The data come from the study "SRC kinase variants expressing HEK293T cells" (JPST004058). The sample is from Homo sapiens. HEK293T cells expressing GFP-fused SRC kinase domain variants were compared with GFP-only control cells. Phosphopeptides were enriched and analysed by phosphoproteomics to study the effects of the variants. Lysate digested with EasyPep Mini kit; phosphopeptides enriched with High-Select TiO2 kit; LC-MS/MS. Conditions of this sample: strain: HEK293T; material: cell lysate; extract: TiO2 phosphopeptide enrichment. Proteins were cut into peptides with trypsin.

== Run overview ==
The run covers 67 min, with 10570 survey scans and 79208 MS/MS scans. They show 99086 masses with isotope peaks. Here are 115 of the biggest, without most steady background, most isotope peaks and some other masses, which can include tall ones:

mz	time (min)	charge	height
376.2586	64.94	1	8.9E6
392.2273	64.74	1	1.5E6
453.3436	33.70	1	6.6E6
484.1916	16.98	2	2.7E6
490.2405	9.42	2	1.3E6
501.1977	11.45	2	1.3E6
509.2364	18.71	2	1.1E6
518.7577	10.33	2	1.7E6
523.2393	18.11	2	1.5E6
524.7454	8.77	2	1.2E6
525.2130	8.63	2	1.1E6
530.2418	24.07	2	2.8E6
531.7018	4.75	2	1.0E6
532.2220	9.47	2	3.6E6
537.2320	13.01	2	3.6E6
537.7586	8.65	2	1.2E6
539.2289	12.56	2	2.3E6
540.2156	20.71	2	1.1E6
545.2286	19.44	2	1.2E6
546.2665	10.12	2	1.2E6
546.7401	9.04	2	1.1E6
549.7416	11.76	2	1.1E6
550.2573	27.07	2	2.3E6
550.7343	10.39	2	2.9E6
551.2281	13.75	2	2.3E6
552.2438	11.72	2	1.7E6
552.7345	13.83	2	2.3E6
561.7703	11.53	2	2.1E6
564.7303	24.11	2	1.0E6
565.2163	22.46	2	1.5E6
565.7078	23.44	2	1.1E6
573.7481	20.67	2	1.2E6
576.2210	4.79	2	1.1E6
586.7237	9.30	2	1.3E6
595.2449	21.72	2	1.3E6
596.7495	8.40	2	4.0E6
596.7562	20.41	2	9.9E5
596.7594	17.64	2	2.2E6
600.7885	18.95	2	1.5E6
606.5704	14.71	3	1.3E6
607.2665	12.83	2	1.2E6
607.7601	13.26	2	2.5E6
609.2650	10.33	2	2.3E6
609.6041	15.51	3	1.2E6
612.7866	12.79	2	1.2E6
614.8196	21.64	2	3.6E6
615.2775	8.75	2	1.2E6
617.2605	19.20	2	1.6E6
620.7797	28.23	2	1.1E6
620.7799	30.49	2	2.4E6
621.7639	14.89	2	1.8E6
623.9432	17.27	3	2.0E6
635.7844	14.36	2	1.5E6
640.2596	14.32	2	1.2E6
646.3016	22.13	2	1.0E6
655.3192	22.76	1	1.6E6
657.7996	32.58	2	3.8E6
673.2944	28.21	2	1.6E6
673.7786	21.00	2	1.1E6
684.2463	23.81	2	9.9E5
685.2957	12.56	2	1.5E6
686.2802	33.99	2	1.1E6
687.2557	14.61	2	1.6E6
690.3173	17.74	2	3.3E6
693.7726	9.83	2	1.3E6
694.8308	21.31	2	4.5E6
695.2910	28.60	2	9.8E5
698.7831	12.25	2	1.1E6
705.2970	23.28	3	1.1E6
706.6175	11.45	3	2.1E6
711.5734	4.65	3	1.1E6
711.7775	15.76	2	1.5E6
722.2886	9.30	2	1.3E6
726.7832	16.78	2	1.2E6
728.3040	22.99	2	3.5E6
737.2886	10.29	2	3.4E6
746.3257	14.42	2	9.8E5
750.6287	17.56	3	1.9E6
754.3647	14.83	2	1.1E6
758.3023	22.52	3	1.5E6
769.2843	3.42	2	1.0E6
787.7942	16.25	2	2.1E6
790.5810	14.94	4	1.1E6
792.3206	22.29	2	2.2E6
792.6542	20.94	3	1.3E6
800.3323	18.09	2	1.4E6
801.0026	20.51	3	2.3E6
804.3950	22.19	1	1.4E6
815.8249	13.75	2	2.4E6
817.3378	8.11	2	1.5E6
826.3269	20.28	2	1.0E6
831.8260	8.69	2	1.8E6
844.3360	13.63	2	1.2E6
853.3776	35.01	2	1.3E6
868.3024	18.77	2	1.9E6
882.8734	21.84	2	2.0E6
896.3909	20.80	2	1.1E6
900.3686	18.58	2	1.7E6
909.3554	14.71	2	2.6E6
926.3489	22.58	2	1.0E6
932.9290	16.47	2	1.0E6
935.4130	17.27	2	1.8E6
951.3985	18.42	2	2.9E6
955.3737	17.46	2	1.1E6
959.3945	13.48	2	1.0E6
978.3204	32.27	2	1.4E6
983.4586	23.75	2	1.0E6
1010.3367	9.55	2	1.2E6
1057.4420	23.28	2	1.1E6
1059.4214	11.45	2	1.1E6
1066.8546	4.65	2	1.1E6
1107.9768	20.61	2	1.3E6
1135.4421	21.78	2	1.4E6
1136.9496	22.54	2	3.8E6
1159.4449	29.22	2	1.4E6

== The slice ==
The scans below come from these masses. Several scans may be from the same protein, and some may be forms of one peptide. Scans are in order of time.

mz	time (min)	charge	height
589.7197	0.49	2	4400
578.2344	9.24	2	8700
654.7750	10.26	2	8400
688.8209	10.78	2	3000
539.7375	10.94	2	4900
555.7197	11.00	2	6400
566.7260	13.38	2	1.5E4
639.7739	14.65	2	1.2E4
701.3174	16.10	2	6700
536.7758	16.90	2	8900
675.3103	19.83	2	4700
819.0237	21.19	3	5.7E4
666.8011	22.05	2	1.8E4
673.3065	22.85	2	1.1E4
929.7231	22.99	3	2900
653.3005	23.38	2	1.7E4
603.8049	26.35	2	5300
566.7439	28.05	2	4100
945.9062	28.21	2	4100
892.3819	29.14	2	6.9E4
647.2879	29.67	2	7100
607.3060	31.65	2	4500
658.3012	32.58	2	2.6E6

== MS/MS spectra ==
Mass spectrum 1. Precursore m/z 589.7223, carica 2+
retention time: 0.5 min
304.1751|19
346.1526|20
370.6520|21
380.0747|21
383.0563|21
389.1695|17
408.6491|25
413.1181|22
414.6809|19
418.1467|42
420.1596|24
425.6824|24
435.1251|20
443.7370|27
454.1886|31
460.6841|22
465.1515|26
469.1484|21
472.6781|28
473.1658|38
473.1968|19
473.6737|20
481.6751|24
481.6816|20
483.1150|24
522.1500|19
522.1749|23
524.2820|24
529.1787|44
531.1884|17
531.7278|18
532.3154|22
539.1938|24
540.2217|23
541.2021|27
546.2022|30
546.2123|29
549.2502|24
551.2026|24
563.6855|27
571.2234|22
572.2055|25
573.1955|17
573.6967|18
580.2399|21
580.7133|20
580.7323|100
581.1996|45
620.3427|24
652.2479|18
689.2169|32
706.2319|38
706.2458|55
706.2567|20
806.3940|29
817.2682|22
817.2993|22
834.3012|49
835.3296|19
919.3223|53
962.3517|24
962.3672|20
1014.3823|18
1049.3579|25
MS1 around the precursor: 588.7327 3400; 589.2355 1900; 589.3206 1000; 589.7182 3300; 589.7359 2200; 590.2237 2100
Assignment: TDQQC[Carbamidomethyl]QY[Phospho]R
Probability: 99%
Source protein: Myb-related protein B (MYBL2, P10244)
Identified fragments: y2 = 418.1467, y6-NH3 2+ = 473.1658, b4 = 473.1968, y6 2+ = 481.6816, y3-NH3 = 529.1787, y7 2+ = 539.1938, y3 = 546.2022, parent-H2O 2+ = 580.7133, parent-NH3 2+ = 581.1996, y4-NH3 = 689.2169, y4 = 706.2319, y5-NH3 = 817.2682, y5 = 834.3012, y6 = 962.3517

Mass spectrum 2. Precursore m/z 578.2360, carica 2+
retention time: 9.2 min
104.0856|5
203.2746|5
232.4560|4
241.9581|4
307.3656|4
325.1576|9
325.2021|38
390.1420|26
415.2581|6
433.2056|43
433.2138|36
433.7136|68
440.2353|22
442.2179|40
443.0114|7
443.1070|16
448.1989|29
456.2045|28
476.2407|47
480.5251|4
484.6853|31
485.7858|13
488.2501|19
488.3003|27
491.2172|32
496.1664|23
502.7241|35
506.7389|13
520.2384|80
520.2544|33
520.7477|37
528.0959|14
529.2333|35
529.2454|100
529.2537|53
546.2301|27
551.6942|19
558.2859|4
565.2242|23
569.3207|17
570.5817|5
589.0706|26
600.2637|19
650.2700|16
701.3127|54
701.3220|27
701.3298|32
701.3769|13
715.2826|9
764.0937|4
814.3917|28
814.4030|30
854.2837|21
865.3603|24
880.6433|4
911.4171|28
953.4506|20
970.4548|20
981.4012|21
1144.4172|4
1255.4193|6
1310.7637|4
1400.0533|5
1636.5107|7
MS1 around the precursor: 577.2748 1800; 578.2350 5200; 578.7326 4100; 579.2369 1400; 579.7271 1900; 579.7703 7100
Assignment: SSS[Phospho]LTC[Carbamidomethyl]HQR
Probability: 80%
Alternative assignments: S[Phospho]SSLTC[Carbamidomethyl]HQR (confidence 10%); SS[Phospho]SLTC[Carbamidomethyl]HQR (confidence 5%)
The doubt is over which residue is modified.
Source protein: Zinc finger protein 668 (ZNF668, Q96K58)
Identified fragments, taking the likeliest candidate: y3 = 440.2353, y7-H3PO4 2+ = 442.2179, parent-H3PO4 2+ = 529.2454, y4 = 600.2637, y5 = 701.3127, y6 = 814.4030, y8-H3PO4 = 970.4548, y7 = 981.4012

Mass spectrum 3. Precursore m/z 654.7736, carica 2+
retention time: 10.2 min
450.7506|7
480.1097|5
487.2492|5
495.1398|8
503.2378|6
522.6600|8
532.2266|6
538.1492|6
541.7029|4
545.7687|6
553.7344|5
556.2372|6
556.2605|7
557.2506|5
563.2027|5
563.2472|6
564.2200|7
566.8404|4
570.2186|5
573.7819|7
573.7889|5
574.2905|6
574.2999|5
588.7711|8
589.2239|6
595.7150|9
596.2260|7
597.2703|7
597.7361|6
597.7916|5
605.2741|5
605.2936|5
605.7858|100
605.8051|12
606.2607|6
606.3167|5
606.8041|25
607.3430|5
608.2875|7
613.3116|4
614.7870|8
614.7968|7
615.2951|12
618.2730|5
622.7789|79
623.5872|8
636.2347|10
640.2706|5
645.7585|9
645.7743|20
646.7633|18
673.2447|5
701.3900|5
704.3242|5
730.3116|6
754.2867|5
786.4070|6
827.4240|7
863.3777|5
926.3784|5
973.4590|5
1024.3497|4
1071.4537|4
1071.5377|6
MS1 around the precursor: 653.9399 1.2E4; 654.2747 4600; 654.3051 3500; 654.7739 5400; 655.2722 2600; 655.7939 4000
Assignment: KRS[Phospho]EGFSM[Oxidation]DR
Probability: 35%
Alternative assignments: KRSEGFS[Phospho]M[Oxidation]DR (confidence 20%); anything else (confidence 45%)
The doubt is over which residue is modified.
Source protein: Hepatoma-derived growth factor-related protein 2 (HDGFL2, Q7Z4V5), if the peptide is right
Identified fragments, taking the likeliest candidate: b4-NH3 = 564.2200, parent-H3PO4 2+ = 605.7858, parent-CH4SO 2+ = 622.7789, parent-H2O 2+ = 645.7743, y8-H3PO4 = 926.3784, y8 = 1024.3497

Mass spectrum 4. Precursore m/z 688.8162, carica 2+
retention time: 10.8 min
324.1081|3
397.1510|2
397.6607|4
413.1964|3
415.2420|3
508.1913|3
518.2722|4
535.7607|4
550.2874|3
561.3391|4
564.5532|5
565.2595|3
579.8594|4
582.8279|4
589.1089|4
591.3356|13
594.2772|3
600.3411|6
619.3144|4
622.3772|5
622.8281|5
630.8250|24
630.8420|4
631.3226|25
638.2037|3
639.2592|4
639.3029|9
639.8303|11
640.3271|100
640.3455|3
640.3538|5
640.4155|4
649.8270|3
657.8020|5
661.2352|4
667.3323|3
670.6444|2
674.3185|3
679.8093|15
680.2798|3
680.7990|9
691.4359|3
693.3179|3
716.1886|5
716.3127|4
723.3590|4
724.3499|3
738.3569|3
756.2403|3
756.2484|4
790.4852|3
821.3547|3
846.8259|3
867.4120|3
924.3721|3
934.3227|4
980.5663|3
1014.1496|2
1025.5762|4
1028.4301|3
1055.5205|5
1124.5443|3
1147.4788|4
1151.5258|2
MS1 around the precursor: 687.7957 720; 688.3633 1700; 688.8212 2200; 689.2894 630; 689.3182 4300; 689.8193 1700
Assignment: KTS[Phospho]LETSNSTTK
Probability: 70%
Alternative assignments: KT[Phospho]SLETSNSTTK (confidence 15%); anything else (confidence 15%)
The doubt is over which residue is modified.
Source protein: tRNA:m(4)X modification enzyme TRM13 homolog (TRMT13, Q9NUP7)
Identified fragments, taking the likeliest candidate: b3 = 397.1510, y5 = 550.2874, y6-H2O = 619.3144, parent-H3PO4 2+ = 639.8303, parent-H2O 2+ = 679.8093, y7 = 738.3569, y8 = 867.4120, b8-NH3 = 924.3721, b9 = 1028.4301, y10 = 1147.4788

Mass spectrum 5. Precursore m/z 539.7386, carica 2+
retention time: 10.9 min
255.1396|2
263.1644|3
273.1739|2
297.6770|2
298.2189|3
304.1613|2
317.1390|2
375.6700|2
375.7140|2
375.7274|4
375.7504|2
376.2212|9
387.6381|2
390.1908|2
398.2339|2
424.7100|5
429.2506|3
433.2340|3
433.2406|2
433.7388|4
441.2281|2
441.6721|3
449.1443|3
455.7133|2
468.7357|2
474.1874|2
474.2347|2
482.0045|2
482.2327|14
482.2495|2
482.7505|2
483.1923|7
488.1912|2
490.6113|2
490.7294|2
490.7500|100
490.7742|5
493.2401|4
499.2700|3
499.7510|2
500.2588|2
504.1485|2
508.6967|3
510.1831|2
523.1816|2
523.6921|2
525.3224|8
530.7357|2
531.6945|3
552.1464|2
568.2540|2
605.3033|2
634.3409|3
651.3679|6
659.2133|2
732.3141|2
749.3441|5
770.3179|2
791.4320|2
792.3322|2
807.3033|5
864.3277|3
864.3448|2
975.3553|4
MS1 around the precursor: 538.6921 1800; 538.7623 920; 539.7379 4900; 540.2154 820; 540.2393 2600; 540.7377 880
Assignment: DDVGS[Phospho]PRPR
Probability: 99%
Source protein: Ras-related protein Rab-34, isoform NARR (RAB34, P0DI83)
Identified fragments: y4 2+ = 263.1644, y5-H3PO4 2+ = 297.6770, y7-H3PO4 2+ = 375.7274, y7 2+ = 424.7100, y8-H3PO4 2+ = 433.2340, y8 2+ = 482.2327, parent-H3PO4 2+ = 490.7500, y4 = 525.3224, parent-H2O 2+ = 530.7357, y6-H3PO4 = 651.3679, y6-NH3 = 732.3141, y6 = 749.3441, b7 = 807.3033

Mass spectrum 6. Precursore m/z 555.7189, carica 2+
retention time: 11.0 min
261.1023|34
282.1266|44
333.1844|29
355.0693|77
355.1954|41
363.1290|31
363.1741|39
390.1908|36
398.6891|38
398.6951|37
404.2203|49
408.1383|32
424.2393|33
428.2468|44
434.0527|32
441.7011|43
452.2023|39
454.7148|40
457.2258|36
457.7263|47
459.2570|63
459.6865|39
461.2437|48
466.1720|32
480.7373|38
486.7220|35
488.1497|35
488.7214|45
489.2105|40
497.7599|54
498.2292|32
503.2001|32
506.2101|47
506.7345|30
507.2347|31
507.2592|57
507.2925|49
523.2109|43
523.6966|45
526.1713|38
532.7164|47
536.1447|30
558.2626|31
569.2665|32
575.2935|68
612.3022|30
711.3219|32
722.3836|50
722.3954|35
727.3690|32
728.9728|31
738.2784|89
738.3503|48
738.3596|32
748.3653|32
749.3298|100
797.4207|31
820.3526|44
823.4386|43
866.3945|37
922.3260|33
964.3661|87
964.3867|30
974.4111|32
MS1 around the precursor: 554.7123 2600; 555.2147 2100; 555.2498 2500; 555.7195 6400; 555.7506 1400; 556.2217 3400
Assignment: EY[Phospho]YNQTGR
Probability: 99%
Source protein: Actin-related protein 10 (ACTR10, Q9NZ32)
Identified fragments: y3 = 333.1844, b2-H2O = 355.0693, y4 = 461.2437, parent-H3PO4 2+ = 506.7345, parent-H3PO4 2+ M+1 = 507.2347, b3 = 536.1447, y5-NH3 = 558.2626, y5 = 575.2935, y6 = 738.3503, y7-NH3 = 964.3661

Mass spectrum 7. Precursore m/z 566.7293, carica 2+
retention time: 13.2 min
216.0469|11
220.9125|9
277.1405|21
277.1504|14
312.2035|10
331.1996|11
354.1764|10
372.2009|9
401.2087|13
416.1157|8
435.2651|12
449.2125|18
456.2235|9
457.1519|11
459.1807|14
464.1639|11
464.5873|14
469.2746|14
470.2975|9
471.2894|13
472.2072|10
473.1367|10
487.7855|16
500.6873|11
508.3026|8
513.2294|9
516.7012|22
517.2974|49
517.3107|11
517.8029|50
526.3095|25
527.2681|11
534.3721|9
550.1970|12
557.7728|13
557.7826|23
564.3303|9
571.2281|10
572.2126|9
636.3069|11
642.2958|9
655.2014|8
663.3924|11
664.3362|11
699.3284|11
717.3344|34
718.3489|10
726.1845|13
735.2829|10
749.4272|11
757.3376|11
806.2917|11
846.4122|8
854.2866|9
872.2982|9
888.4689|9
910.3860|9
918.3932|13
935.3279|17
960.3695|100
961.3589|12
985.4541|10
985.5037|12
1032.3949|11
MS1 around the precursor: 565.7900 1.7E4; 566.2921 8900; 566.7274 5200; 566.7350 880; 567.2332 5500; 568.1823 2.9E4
Assignment: TAY[Phospho]GPNGMNK
Probability: 99%
Source protein: T-complex protein 1 subunit theta (CCT8, P50990)
Identified fragments: b3 = 416.1157, y4 = 449.2125, b4 = 473.1367, y7 = 717.3344, b8-H2O = 854.2866, b8 = 872.2982, y8 = 960.3695

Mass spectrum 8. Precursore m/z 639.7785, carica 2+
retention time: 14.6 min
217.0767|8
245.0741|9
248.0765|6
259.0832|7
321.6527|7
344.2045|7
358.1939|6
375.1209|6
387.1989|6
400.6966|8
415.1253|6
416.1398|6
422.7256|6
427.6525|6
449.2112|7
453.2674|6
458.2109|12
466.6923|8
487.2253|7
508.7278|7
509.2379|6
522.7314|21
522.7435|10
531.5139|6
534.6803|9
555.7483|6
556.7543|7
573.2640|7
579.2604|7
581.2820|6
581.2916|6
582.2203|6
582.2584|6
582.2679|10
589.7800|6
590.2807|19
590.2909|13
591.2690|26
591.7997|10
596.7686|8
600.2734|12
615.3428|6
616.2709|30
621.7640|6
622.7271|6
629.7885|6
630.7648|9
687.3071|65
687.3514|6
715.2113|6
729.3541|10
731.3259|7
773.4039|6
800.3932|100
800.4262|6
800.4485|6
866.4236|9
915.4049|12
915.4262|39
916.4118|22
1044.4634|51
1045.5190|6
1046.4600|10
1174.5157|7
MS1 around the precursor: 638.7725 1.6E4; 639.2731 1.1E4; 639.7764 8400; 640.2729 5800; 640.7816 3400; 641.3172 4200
Assignment: ARGDSEALDEES
Probability: 99%
Source protein: Hepatoma-derived growth factor-related protein 2 (HDGFL2, Q7Z4V5)
Identified fragments: b8 2+ = 400.6966, b9-H2O 2+ = 449.2112, b9 2+ = 458.2109, b5 = 487.2253, b10 2+ = 522.7314, b6 = 616.2709, parent-H2O 2+ = 630.7648, b7 = 687.3071, b8 = 800.3932, b9 = 915.4262, b10 = 1044.4634

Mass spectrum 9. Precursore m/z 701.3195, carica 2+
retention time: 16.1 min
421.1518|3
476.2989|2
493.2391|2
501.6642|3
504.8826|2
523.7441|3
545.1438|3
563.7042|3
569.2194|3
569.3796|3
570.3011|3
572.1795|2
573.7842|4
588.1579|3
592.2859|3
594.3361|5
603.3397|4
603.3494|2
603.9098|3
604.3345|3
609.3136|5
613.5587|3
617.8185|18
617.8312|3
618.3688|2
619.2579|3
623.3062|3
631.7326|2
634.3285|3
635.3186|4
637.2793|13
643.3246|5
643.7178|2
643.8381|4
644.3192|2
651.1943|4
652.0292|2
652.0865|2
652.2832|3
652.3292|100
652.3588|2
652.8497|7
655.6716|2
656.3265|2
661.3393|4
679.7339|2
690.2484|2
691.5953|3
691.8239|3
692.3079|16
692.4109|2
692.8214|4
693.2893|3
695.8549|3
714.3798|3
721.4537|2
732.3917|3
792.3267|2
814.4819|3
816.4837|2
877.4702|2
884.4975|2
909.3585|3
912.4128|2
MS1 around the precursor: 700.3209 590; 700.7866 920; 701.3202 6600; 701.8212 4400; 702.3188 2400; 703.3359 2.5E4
Assignment: S[Phospho]PRS[Phospho]PLEATRK
Probability: 90%
Source protein: Zinc finger protein 592 (ZNF592, Q92610)
Identified fragments: b3 = 421.1518, b4 = 588.1579, y5 = 604.3345, y10-NH3 2+ = 609.3136, y10 2+ = 617.8185, b10-H2O 2+ = 619.2579, parent-H3PO4 2+ = 652.3292, parent-H2O 2+ = 692.3079, y7 = 814.4819

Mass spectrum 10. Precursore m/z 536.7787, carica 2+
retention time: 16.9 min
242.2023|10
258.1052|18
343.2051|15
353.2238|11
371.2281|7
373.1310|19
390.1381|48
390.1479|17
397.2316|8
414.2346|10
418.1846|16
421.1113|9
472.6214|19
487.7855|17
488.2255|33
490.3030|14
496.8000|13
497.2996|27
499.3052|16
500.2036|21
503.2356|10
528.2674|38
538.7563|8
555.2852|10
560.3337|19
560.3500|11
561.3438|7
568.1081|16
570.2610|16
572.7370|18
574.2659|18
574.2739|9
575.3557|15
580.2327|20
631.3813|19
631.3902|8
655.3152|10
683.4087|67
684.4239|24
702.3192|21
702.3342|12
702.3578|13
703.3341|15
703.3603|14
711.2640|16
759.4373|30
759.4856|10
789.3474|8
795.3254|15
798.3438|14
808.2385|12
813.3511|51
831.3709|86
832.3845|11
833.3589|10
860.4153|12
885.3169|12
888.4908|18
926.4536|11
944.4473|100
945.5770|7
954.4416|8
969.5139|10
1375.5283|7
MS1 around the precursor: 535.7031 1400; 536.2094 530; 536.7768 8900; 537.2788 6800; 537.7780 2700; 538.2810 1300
Assignment: KIEQAIY[Phospho]K
Probability: 99%
Source protein: Schlafen family member 11 (SLFN11, Q7Z7L1)
Identified fragments: b3-H2O = 353.2238, b3 = 371.2281, y2 = 390.1381, parent-H3PO4 2+ = 487.7855, y3 = 503.2356, parent-NH3 2+ = 528.2674, y4 = 574.2659, b6 = 683.4087, y5 = 702.3192, y6-H2O = 813.3511, y6 = 831.3709, b7 = 926.4536, y7 = 944.4473

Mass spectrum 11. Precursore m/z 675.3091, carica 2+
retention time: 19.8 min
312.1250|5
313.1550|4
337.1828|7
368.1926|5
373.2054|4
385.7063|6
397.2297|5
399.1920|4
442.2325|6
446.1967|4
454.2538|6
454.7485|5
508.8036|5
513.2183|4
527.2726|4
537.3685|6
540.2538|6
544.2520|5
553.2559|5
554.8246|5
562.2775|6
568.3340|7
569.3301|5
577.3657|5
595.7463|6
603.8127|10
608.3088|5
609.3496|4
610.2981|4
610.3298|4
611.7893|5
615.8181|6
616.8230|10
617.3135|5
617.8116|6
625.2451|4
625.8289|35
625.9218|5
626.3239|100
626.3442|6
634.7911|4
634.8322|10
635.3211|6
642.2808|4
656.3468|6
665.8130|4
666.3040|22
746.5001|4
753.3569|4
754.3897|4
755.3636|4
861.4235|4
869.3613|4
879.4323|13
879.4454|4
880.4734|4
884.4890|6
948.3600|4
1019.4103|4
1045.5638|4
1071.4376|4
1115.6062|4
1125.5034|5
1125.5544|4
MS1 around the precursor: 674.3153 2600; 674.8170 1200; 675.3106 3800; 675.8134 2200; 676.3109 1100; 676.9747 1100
Assignment: HSSLGQSLS[Phospho]PEK
Probability: 85%
Alternative assignments: HSSLGQS[Phospho]LSPEK (confidence 15%)
The doubt is over which residue is modified.
Source protein: Retroelement silencing factor 1 (RESF1, Q9HCM1)
Identified fragments, taking the likeliest candidate: b3 = 312.1250, y3 = 373.2054, y7-H3PO4 2+ = 385.7063, y4-H3PO4 = 442.2325, b6 = 610.2981, parent-H3PO4 2+ = 626.3239, parent-H2O 2+ = 666.3040, b9-H3PO4 = 879.4323, y10 = 1125.5034

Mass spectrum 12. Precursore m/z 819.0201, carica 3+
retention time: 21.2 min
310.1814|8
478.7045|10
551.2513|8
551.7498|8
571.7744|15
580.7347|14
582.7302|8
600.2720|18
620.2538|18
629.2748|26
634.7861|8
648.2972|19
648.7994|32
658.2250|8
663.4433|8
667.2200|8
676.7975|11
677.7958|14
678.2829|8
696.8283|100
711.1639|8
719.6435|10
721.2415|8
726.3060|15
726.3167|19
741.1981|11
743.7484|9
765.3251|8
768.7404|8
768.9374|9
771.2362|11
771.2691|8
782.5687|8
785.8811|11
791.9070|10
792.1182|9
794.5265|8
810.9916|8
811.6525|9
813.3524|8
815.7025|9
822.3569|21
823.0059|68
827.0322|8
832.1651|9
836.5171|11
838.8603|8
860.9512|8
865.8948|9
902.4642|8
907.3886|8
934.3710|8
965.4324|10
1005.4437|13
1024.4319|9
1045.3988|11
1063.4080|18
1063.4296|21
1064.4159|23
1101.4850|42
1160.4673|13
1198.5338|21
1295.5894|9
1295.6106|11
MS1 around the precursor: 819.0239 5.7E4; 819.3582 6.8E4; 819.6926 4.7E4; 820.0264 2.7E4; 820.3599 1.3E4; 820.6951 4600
Assignment: ESS[Phospho]PPREEAPPPPPPTEDSC[Carbamidomethyl]AK
Probability: 70%
Alternative assignments: ES[Phospho]SPPREEAPPPPPPTEDSC[Carbamidomethyl]AK (confidence 20%)
The doubt is over which residue is modified.
Source protein: DNA-binding protein SATB2 (SATB2, Q9UPW6)
Identified fragments, taking the likeliest candidate: y10 2+ = 551.2513, y10 2+ M+1 = 551.7498, b10 2+ = 580.7347, b11-H2O 2+ = 620.2538, y12 2+ = 648.2972, b12 2+ = 677.7958, y13 2+ = 696.8283, b13 2+ = 726.3167, parent-NH3 3+ = 813.3524, y8 = 907.3886, b9-H3PO4 = 965.4324, b9-H2O = 1045.3988, b9 = 1063.4080, b9 M+1 = 1064.4159, y10 = 1101.4850, b10 = 1160.4673, y11 = 1198.5338, y12 = 1295.5894

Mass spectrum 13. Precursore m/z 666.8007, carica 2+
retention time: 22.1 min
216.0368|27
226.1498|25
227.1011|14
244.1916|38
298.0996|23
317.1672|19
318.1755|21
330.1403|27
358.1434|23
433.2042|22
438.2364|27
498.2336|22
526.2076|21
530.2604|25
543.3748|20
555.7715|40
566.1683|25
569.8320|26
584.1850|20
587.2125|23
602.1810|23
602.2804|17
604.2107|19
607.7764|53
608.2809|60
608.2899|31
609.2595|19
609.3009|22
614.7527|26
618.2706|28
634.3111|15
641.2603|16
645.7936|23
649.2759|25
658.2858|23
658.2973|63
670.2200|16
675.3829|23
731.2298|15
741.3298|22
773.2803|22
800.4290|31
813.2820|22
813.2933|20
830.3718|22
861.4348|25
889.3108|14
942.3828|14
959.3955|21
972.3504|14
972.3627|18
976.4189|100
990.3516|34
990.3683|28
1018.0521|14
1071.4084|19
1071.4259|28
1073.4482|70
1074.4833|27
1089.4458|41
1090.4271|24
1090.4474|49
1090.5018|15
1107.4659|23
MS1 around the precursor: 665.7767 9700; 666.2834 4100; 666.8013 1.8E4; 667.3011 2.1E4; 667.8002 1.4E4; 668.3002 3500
Assignment: MKGDY[Phospho]DVTVPK
Probability: 90%
Source protein: Neuroblast differentiation-associated protein AHNAK (AHNAK, Q09666)
Identified fragments: b3 = 317.1672, parent-NH3 2+ = 658.2858, b7 = 889.3108, b8-H2O = 972.3504, b8 = 990.3683, b9-H2O = 1071.4259, y9 = 1073.4482, b9 = 1089.4458, b9 M+1 = 1090.4474

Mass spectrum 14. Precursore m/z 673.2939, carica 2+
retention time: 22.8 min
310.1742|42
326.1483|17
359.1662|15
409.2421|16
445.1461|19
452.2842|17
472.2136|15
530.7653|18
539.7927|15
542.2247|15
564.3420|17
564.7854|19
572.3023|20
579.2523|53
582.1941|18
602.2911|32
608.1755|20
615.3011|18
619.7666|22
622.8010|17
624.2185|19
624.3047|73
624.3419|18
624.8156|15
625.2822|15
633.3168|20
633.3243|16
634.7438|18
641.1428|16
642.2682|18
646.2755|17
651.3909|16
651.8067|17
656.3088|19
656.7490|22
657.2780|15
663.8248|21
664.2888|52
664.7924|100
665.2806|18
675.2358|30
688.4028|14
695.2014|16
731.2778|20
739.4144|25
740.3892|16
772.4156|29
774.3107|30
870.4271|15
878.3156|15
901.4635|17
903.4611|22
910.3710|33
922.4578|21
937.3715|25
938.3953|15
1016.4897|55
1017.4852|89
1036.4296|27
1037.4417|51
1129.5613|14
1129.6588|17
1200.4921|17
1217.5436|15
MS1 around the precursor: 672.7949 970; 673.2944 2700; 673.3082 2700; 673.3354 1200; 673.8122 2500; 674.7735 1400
Assignment: TSHS[Phospho]DSSIYLR
Probability: 95%
Source protein: Calmin (CLMN, Q96JQ2)
Identified fragments: b3 = 326.1483, y4 = 564.3420, y9 2+ = 579.2523, b5 = 608.1755, parent-H3PO4 2+ = 624.3047, y5 = 651.3909, parent-H2O 2+ = 664.2888, parent-NH3 2+ = 664.7924, b6 = 695.2014, y8-H3PO4 = 922.4578

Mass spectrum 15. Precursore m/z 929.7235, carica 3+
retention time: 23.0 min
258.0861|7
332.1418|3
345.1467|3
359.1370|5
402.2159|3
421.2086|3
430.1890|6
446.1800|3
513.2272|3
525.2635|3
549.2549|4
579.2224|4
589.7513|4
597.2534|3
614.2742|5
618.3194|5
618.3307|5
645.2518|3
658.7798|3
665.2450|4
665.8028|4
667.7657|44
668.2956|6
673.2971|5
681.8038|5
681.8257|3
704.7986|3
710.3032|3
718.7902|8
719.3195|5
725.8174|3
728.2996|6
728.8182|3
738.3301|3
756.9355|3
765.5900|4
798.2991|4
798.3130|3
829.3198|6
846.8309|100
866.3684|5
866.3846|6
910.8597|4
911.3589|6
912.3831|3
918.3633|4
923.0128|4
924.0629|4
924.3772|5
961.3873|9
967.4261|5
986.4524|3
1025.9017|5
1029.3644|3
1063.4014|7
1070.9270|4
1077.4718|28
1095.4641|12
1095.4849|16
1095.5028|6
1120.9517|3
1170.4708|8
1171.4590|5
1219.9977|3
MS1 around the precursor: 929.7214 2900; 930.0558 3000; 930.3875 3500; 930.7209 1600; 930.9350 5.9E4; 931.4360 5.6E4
Assignment: SSSSVTTSETQPC[Carbamidomethyl]TPSSSDY[Phospho]SDLQR
Probability: 65%
Alternative assignments: SSSSVTTSETQPC[Carbamidomethyl]TPSSS[Phospho]DYSDLQR (confidence 25%); anything else (confidence 10%)
The doubt is over which residue is modified.
Source protein: Vasodilator-stimulated phosphoprotein (VASP, P50552)
Identified fragments, taking the likeliest candidate: internal-PC[Carbamidomethyl]T = 359.1370, b5-H2O = 430.1890, b6 = 549.2549, y5 = 618.3194, y11 2+ = 667.7657, b8-H2O = 719.3195, y13 2+ = 798.2991, y14 2+ = 846.8309, b9 = 866.3684, y15 2+ = 910.8597, y15 2+ M+1 = 911.3589, y16 2+ = 961.3873, b10 = 967.4261, y17 2+ = 1025.9017, y8 = 1063.4014, b11-H2O = 1077.4718, b11 = 1095.4849, y20 2+ = 1170.4708, y21 2+ = 1219.9977

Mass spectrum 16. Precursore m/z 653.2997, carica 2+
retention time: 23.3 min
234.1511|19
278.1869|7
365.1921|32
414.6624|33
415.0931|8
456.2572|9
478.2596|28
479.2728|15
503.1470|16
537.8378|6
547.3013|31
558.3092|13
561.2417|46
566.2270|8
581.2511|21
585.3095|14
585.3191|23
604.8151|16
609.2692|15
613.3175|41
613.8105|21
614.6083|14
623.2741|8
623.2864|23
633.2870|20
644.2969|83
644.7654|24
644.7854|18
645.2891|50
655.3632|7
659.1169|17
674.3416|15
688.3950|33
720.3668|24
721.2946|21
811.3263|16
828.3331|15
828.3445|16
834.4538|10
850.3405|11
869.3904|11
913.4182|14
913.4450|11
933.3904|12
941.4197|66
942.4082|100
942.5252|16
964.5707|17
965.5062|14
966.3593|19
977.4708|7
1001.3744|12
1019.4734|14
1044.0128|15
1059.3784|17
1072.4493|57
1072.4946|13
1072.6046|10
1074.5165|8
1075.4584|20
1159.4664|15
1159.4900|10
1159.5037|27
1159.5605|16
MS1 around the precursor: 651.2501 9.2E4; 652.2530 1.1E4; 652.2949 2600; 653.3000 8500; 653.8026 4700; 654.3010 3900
Assignment: ALRDEY[Phospho]IMSK
Probability: 99%
Source protein: Serine/threonine-protein kinase Chk2 (CHEK2, O96017)
Identified fragments: y3 = 365.1921, b6 2+ = 414.6624, b4 = 456.2572, y8 2+ = 561.2417, b5 = 585.3095, y9-NH3 2+ = 609.2692, parent-H2O 2+ = 644.2969, parent-NH3 2+ = 644.7854, y5 = 721.2946, b6 = 828.3331, y6 = 850.3405, a7 = 913.4182, b7 = 941.4197, b8 = 1072.4493, b9 = 1159.4900

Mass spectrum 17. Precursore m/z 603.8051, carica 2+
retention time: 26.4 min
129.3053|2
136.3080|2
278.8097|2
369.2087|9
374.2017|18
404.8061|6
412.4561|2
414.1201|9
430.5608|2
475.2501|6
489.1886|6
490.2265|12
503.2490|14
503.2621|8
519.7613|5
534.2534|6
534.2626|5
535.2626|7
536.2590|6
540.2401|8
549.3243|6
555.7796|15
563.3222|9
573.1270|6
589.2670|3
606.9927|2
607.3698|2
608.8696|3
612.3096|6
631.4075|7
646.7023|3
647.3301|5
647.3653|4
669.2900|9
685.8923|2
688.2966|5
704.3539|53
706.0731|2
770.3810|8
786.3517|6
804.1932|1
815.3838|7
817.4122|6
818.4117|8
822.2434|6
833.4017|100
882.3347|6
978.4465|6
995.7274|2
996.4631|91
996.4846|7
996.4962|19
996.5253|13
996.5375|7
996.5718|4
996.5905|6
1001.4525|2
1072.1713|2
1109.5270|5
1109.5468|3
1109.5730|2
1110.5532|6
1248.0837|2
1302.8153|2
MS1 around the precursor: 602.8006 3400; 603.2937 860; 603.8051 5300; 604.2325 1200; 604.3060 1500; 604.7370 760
Assignment: PLYEGLGSGGEK
Probability: 99%
Source protein: Actin-related protein 10 (ACTR10, Q9NZ32)
Identified fragments: b3 = 374.2017, y10-NH3 2+ = 490.2265, b4 = 503.2490, y6 = 534.2534, y7 = 647.3301, y8 = 704.3539, y9-H2O = 815.3838, b8 = 817.4122, y9 = 833.4017, y10-H2O = 978.4465, y10 = 996.4631, y11 = 1109.5468

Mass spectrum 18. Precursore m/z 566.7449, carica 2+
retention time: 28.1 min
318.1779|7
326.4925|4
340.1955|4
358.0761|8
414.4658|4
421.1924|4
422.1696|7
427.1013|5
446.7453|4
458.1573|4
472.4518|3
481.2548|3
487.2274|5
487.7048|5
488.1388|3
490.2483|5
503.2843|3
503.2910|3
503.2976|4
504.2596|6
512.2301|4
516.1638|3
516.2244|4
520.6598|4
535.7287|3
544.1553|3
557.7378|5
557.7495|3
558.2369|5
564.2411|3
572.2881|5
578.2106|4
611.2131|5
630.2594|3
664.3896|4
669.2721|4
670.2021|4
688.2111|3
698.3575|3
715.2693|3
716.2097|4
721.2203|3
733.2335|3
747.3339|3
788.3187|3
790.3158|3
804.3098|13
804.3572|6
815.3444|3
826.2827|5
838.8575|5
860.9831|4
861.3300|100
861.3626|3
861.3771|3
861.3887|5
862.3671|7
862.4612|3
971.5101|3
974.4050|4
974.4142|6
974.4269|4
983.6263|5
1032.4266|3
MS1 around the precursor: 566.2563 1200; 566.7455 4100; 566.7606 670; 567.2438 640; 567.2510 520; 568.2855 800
Assignment: TGLGGY[Phospho]WGNK
Probability: 99%
Source protein: Phosphatidylinositol 4,5-bisphosphate 5-phosphatase A (INPP5J, Q15735)
Identified fragments: y3 = 318.1779, y4-NH3 = 487.2274, y4 = 504.2596, y9 2+ = 516.2244, parent-H2O 2+ = 557.7378, parent-NH3 2+ = 558.2369, y6 = 804.3098, y7 = 861.3300, y8 = 974.4142

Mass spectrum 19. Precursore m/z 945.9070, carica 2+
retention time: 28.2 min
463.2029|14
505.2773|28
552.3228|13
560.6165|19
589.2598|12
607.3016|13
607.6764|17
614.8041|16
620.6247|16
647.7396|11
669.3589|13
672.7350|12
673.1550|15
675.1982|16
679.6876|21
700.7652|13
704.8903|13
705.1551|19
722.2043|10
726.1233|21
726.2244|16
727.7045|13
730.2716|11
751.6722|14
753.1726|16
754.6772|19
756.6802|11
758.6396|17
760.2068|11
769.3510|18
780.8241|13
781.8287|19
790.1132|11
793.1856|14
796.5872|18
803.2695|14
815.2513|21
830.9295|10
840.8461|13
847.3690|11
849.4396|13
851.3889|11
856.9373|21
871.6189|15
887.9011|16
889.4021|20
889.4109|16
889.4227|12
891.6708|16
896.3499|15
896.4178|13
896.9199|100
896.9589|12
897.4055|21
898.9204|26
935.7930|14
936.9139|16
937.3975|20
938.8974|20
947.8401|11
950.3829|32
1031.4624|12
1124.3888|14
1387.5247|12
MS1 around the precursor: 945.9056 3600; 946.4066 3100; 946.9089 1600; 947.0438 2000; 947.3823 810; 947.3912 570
Assignment: TVLHTGS[Phospho]APSSST[Phospho]PFNK
Probability: 25%
Alternative assignments: TVLHTGS[Phospho]APSSS[Phospho]TPFNK (confidence 20%); TVLHTGS[Phospho]APSS[Phospho]STPFNK (confidence 15%); TVLHTGS[Phospho]APS[Phospho]SSTPFNK (confidence 10%); anything else (confidence 30%)
The doubt is over which residue is modified.
Source protein: Chromodomain-helicase-DNA-binding protein 1 (CHD1, O14646), if the peptide is right
Identified fragments, taking the likeliest candidate: y4 = 505.2773, b5 = 552.3228, b8 = 847.3690, parent-H3PO4 2+ = 896.9199, parent-H2O 2+ = 936.9139, parent-NH3 2+ = 937.3975, b10 = 1031.4624

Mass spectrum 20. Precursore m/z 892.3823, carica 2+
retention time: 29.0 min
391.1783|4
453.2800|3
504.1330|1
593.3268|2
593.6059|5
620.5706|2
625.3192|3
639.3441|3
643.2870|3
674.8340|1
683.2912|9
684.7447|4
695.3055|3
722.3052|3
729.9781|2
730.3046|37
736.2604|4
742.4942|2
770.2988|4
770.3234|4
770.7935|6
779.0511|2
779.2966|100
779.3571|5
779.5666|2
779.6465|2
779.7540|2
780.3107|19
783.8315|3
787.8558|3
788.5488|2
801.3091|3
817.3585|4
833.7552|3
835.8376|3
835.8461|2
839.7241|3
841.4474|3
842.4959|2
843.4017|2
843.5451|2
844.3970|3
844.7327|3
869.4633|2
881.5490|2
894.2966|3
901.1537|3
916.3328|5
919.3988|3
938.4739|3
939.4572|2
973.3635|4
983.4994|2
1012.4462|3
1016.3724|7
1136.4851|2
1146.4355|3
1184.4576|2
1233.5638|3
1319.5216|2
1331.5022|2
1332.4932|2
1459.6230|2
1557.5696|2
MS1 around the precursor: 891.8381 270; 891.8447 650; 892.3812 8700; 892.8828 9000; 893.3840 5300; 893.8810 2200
Assignment: LLPEGEETLES[Phospho]DDEK
Probability: 85%
Alternative assignments: LLPEGEET[Phospho]LESDDEK (confidence 10%)
The doubt is over which residue is modified.
Source protein: UPF0690 protein C1orf52 (C1orf52, Q8N6N3)
Identified fragments, taking the likeliest candidate: y3 = 391.1783, b6 = 639.3441, y13-H3PO4 2+ = 730.3046, y13-H2O 2+ = 770.2988, y13-NH3 2+ = 770.7935, y13 2+ = 779.2966, y7-H3PO4 = 817.3585, y14 2+ = 835.8376, parent-H3PO4 2+ = 843.4017, y8 = 1016.3724, y11 = 1331.5022, y13-H3PO4 = 1459.6230, y13 = 1557.5696

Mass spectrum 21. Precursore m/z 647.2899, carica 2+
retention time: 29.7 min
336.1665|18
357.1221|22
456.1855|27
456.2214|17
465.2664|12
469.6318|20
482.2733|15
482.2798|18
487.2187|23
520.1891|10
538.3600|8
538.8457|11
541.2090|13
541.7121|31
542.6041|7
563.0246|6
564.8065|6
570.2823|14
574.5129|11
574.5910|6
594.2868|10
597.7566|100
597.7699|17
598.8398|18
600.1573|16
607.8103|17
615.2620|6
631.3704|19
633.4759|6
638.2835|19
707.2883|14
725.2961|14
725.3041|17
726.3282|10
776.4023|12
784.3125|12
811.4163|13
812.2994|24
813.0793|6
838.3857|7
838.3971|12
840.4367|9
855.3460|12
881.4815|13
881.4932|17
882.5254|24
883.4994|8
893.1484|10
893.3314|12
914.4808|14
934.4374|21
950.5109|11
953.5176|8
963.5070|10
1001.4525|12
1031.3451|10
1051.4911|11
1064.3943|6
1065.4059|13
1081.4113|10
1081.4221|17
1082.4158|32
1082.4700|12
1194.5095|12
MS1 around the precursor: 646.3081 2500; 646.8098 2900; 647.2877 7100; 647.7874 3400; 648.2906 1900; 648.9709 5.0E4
Assignment: VLY[Phospho]LY[Phospho]PTHK
Probability: 99%
Source protein: Zinc finger CCCH-type with G patch domain-containing protein (ZGPAT, Q8N5A5)
Identified fragments: internal-PTH = 336.1665, b3 = 456.1855, y4 = 482.2733, y7 2+ = 541.2090, y8 2+ = 597.7566, parent-H2O 2+ = 638.2835, y5-H2O = 707.2883, y5 = 725.3041, a5 = 784.3125, b5 = 812.2994, y6 = 838.3857, y7-NH3 = 1064.3943, y7 = 1081.4113, y8 = 1194.5095

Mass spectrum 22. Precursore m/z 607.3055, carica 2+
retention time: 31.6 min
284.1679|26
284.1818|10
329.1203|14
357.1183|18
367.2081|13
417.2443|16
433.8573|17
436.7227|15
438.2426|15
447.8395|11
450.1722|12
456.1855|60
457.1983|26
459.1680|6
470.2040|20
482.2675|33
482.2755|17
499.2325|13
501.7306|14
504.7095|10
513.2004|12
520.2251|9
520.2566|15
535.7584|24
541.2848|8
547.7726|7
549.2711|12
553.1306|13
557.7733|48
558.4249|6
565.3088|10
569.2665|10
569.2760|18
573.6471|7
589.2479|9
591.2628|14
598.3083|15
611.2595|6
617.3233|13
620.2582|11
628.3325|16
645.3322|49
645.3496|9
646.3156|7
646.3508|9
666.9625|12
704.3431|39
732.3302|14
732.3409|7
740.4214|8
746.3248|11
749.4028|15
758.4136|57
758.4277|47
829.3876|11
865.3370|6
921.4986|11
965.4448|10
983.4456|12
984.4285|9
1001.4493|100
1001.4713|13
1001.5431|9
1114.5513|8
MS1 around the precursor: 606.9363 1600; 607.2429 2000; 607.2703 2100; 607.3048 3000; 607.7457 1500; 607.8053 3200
Compared with scan 21, the neutral mass is about 79.97 Da lighter. Recurring here: that scan's b3 and y4. Moved by the same mass: scan 21's b5 to 732.3409, y5 to 645.3322, y6 to 758.4136, y7 to 1001.4493, y8 to 1114.5513.
Assignment: VLY[Phospho]LYPTHK
Probability: 99%
Source protein: Zinc finger CCCH-type with G patch domain-containing protein (ZGPAT, Q8N5A5)
Identified fragments: y2 = 284.1679, internal-LY[Phospho] = 357.1183, y3-H2O = 367.2081, b3 = 456.1855, internal-LY[Phospho]L = 470.2040, y4 = 482.2755, internal-YPTH = 499.2325, y8 2+ = 557.7733, b4 = 569.2760, parent-H2O 2+ = 598.3083, y5 = 645.3322, a5 = 704.3431, b5 = 732.3409, y6-H2O = 740.4214, y6 = 758.4136, b6 = 829.3876, y7-H2O = 983.4456, y7-NH3 = 984.4285, y7 = 1001.4493, y8 = 1114.5513

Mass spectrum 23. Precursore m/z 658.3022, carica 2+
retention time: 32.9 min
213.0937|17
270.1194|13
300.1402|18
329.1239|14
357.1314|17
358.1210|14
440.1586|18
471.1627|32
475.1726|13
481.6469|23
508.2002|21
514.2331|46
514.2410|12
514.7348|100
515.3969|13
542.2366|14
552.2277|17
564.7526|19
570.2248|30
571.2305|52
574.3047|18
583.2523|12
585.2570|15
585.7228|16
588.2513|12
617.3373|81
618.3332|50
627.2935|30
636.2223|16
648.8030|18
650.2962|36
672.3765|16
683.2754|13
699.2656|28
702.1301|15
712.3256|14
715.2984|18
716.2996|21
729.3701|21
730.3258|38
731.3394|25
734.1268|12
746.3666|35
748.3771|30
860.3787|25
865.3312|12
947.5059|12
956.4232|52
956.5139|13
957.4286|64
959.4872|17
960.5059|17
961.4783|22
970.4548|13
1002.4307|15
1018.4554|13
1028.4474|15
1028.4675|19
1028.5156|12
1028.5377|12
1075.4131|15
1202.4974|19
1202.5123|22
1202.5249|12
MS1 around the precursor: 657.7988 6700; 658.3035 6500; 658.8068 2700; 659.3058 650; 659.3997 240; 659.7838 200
Assignment: IY[Phospho]NVEPLMEK
Probability: 99%
Source protein: WD repeat domain phosphoinositide-interacting protein 4 (WDR45, Q9Y484)
Identified fragments: a2 = 329.1239, b3 = 471.1627, a4 = 542.2366, b4-H2O = 552.2277, b4 = 570.2248, y5 = 617.3373, b5 = 699.2656, y6 = 746.3666, y8 = 959.4872, y9 = 1202.5123

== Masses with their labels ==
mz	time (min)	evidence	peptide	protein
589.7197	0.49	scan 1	TDQQC[Carbamidomethyl]QY[Phospho]R	MYBL2
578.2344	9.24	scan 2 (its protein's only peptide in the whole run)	SSS[Phospho]LTC[Carbamidomethyl]HQR (site uncertain)	ZNF668 (rests on one peptide)
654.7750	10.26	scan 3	KRS[Phospho]EGFSM[Oxidation]DR (only a guess)	HDGFL2, if the peptide is right
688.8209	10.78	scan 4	KTS[Phospho]LETSNSTTK (site uncertain)	TRMT13
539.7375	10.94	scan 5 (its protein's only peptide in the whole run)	DDVGS[Phospho]PRPR	RAB34 (rests on one peptide)
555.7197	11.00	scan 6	EY[Phospho]YNQTGR	ACTR10
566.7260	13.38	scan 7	TAY[Phospho]GPNGMNK	CCT8
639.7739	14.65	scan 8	ARGDSEALDEES	HDGFL2
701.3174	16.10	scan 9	S[Phospho]PRS[Phospho]PLEATRK	ZNF592
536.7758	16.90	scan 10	KIEQAIY[Phospho]K	SLFN11
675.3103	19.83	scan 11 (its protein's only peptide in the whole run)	HSSLGQSLS[Phospho]PEK (site uncertain)	RESF1 (rests on one peptide)
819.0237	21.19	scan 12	ESS[Phospho]PPREEAPPPPPPTEDSC[Carbamidomethyl]AK (site uncertain)	SATB2
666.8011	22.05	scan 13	MKGDY[Phospho]DVTVPK	AHNAK
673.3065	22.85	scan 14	TSHS[Phospho]DSSIYLR	CLMN
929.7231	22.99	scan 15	SSSSVTTSETQPC[Carbamidomethyl]TPSSSDY[Phospho]SDLQR (site uncertain)	VASP
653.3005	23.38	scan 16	ALRDEY[Phospho]IMSK	CHEK2
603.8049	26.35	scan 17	PLYEGLGSGGEK	ACTR10
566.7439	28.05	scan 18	TGLGGY[Phospho]WGNK	INPP5J
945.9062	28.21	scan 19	TVLHTGS[Phospho]APSSST[Phospho]PFNK (only a guess)	CHD1, if the peptide is right
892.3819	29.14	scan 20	LLPEGEETLES[Phospho]DDEK (site uncertain)	C1orf52
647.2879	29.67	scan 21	VLY[Phospho]LY[Phospho]PTHK	ZGPAT
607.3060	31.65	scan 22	VLY[Phospho]LYPTHK	ZGPAT
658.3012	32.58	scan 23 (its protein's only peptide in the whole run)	IY[Phospho]NVEPLMEK	WDR45 (rests on one peptide)

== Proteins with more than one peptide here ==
- Scans 6 and 17: 2 peptides of Actin-related protein 10 (ACTR10, Q9NZ32). These scans cover residues 2-13 and 376-383 of its 417 residues.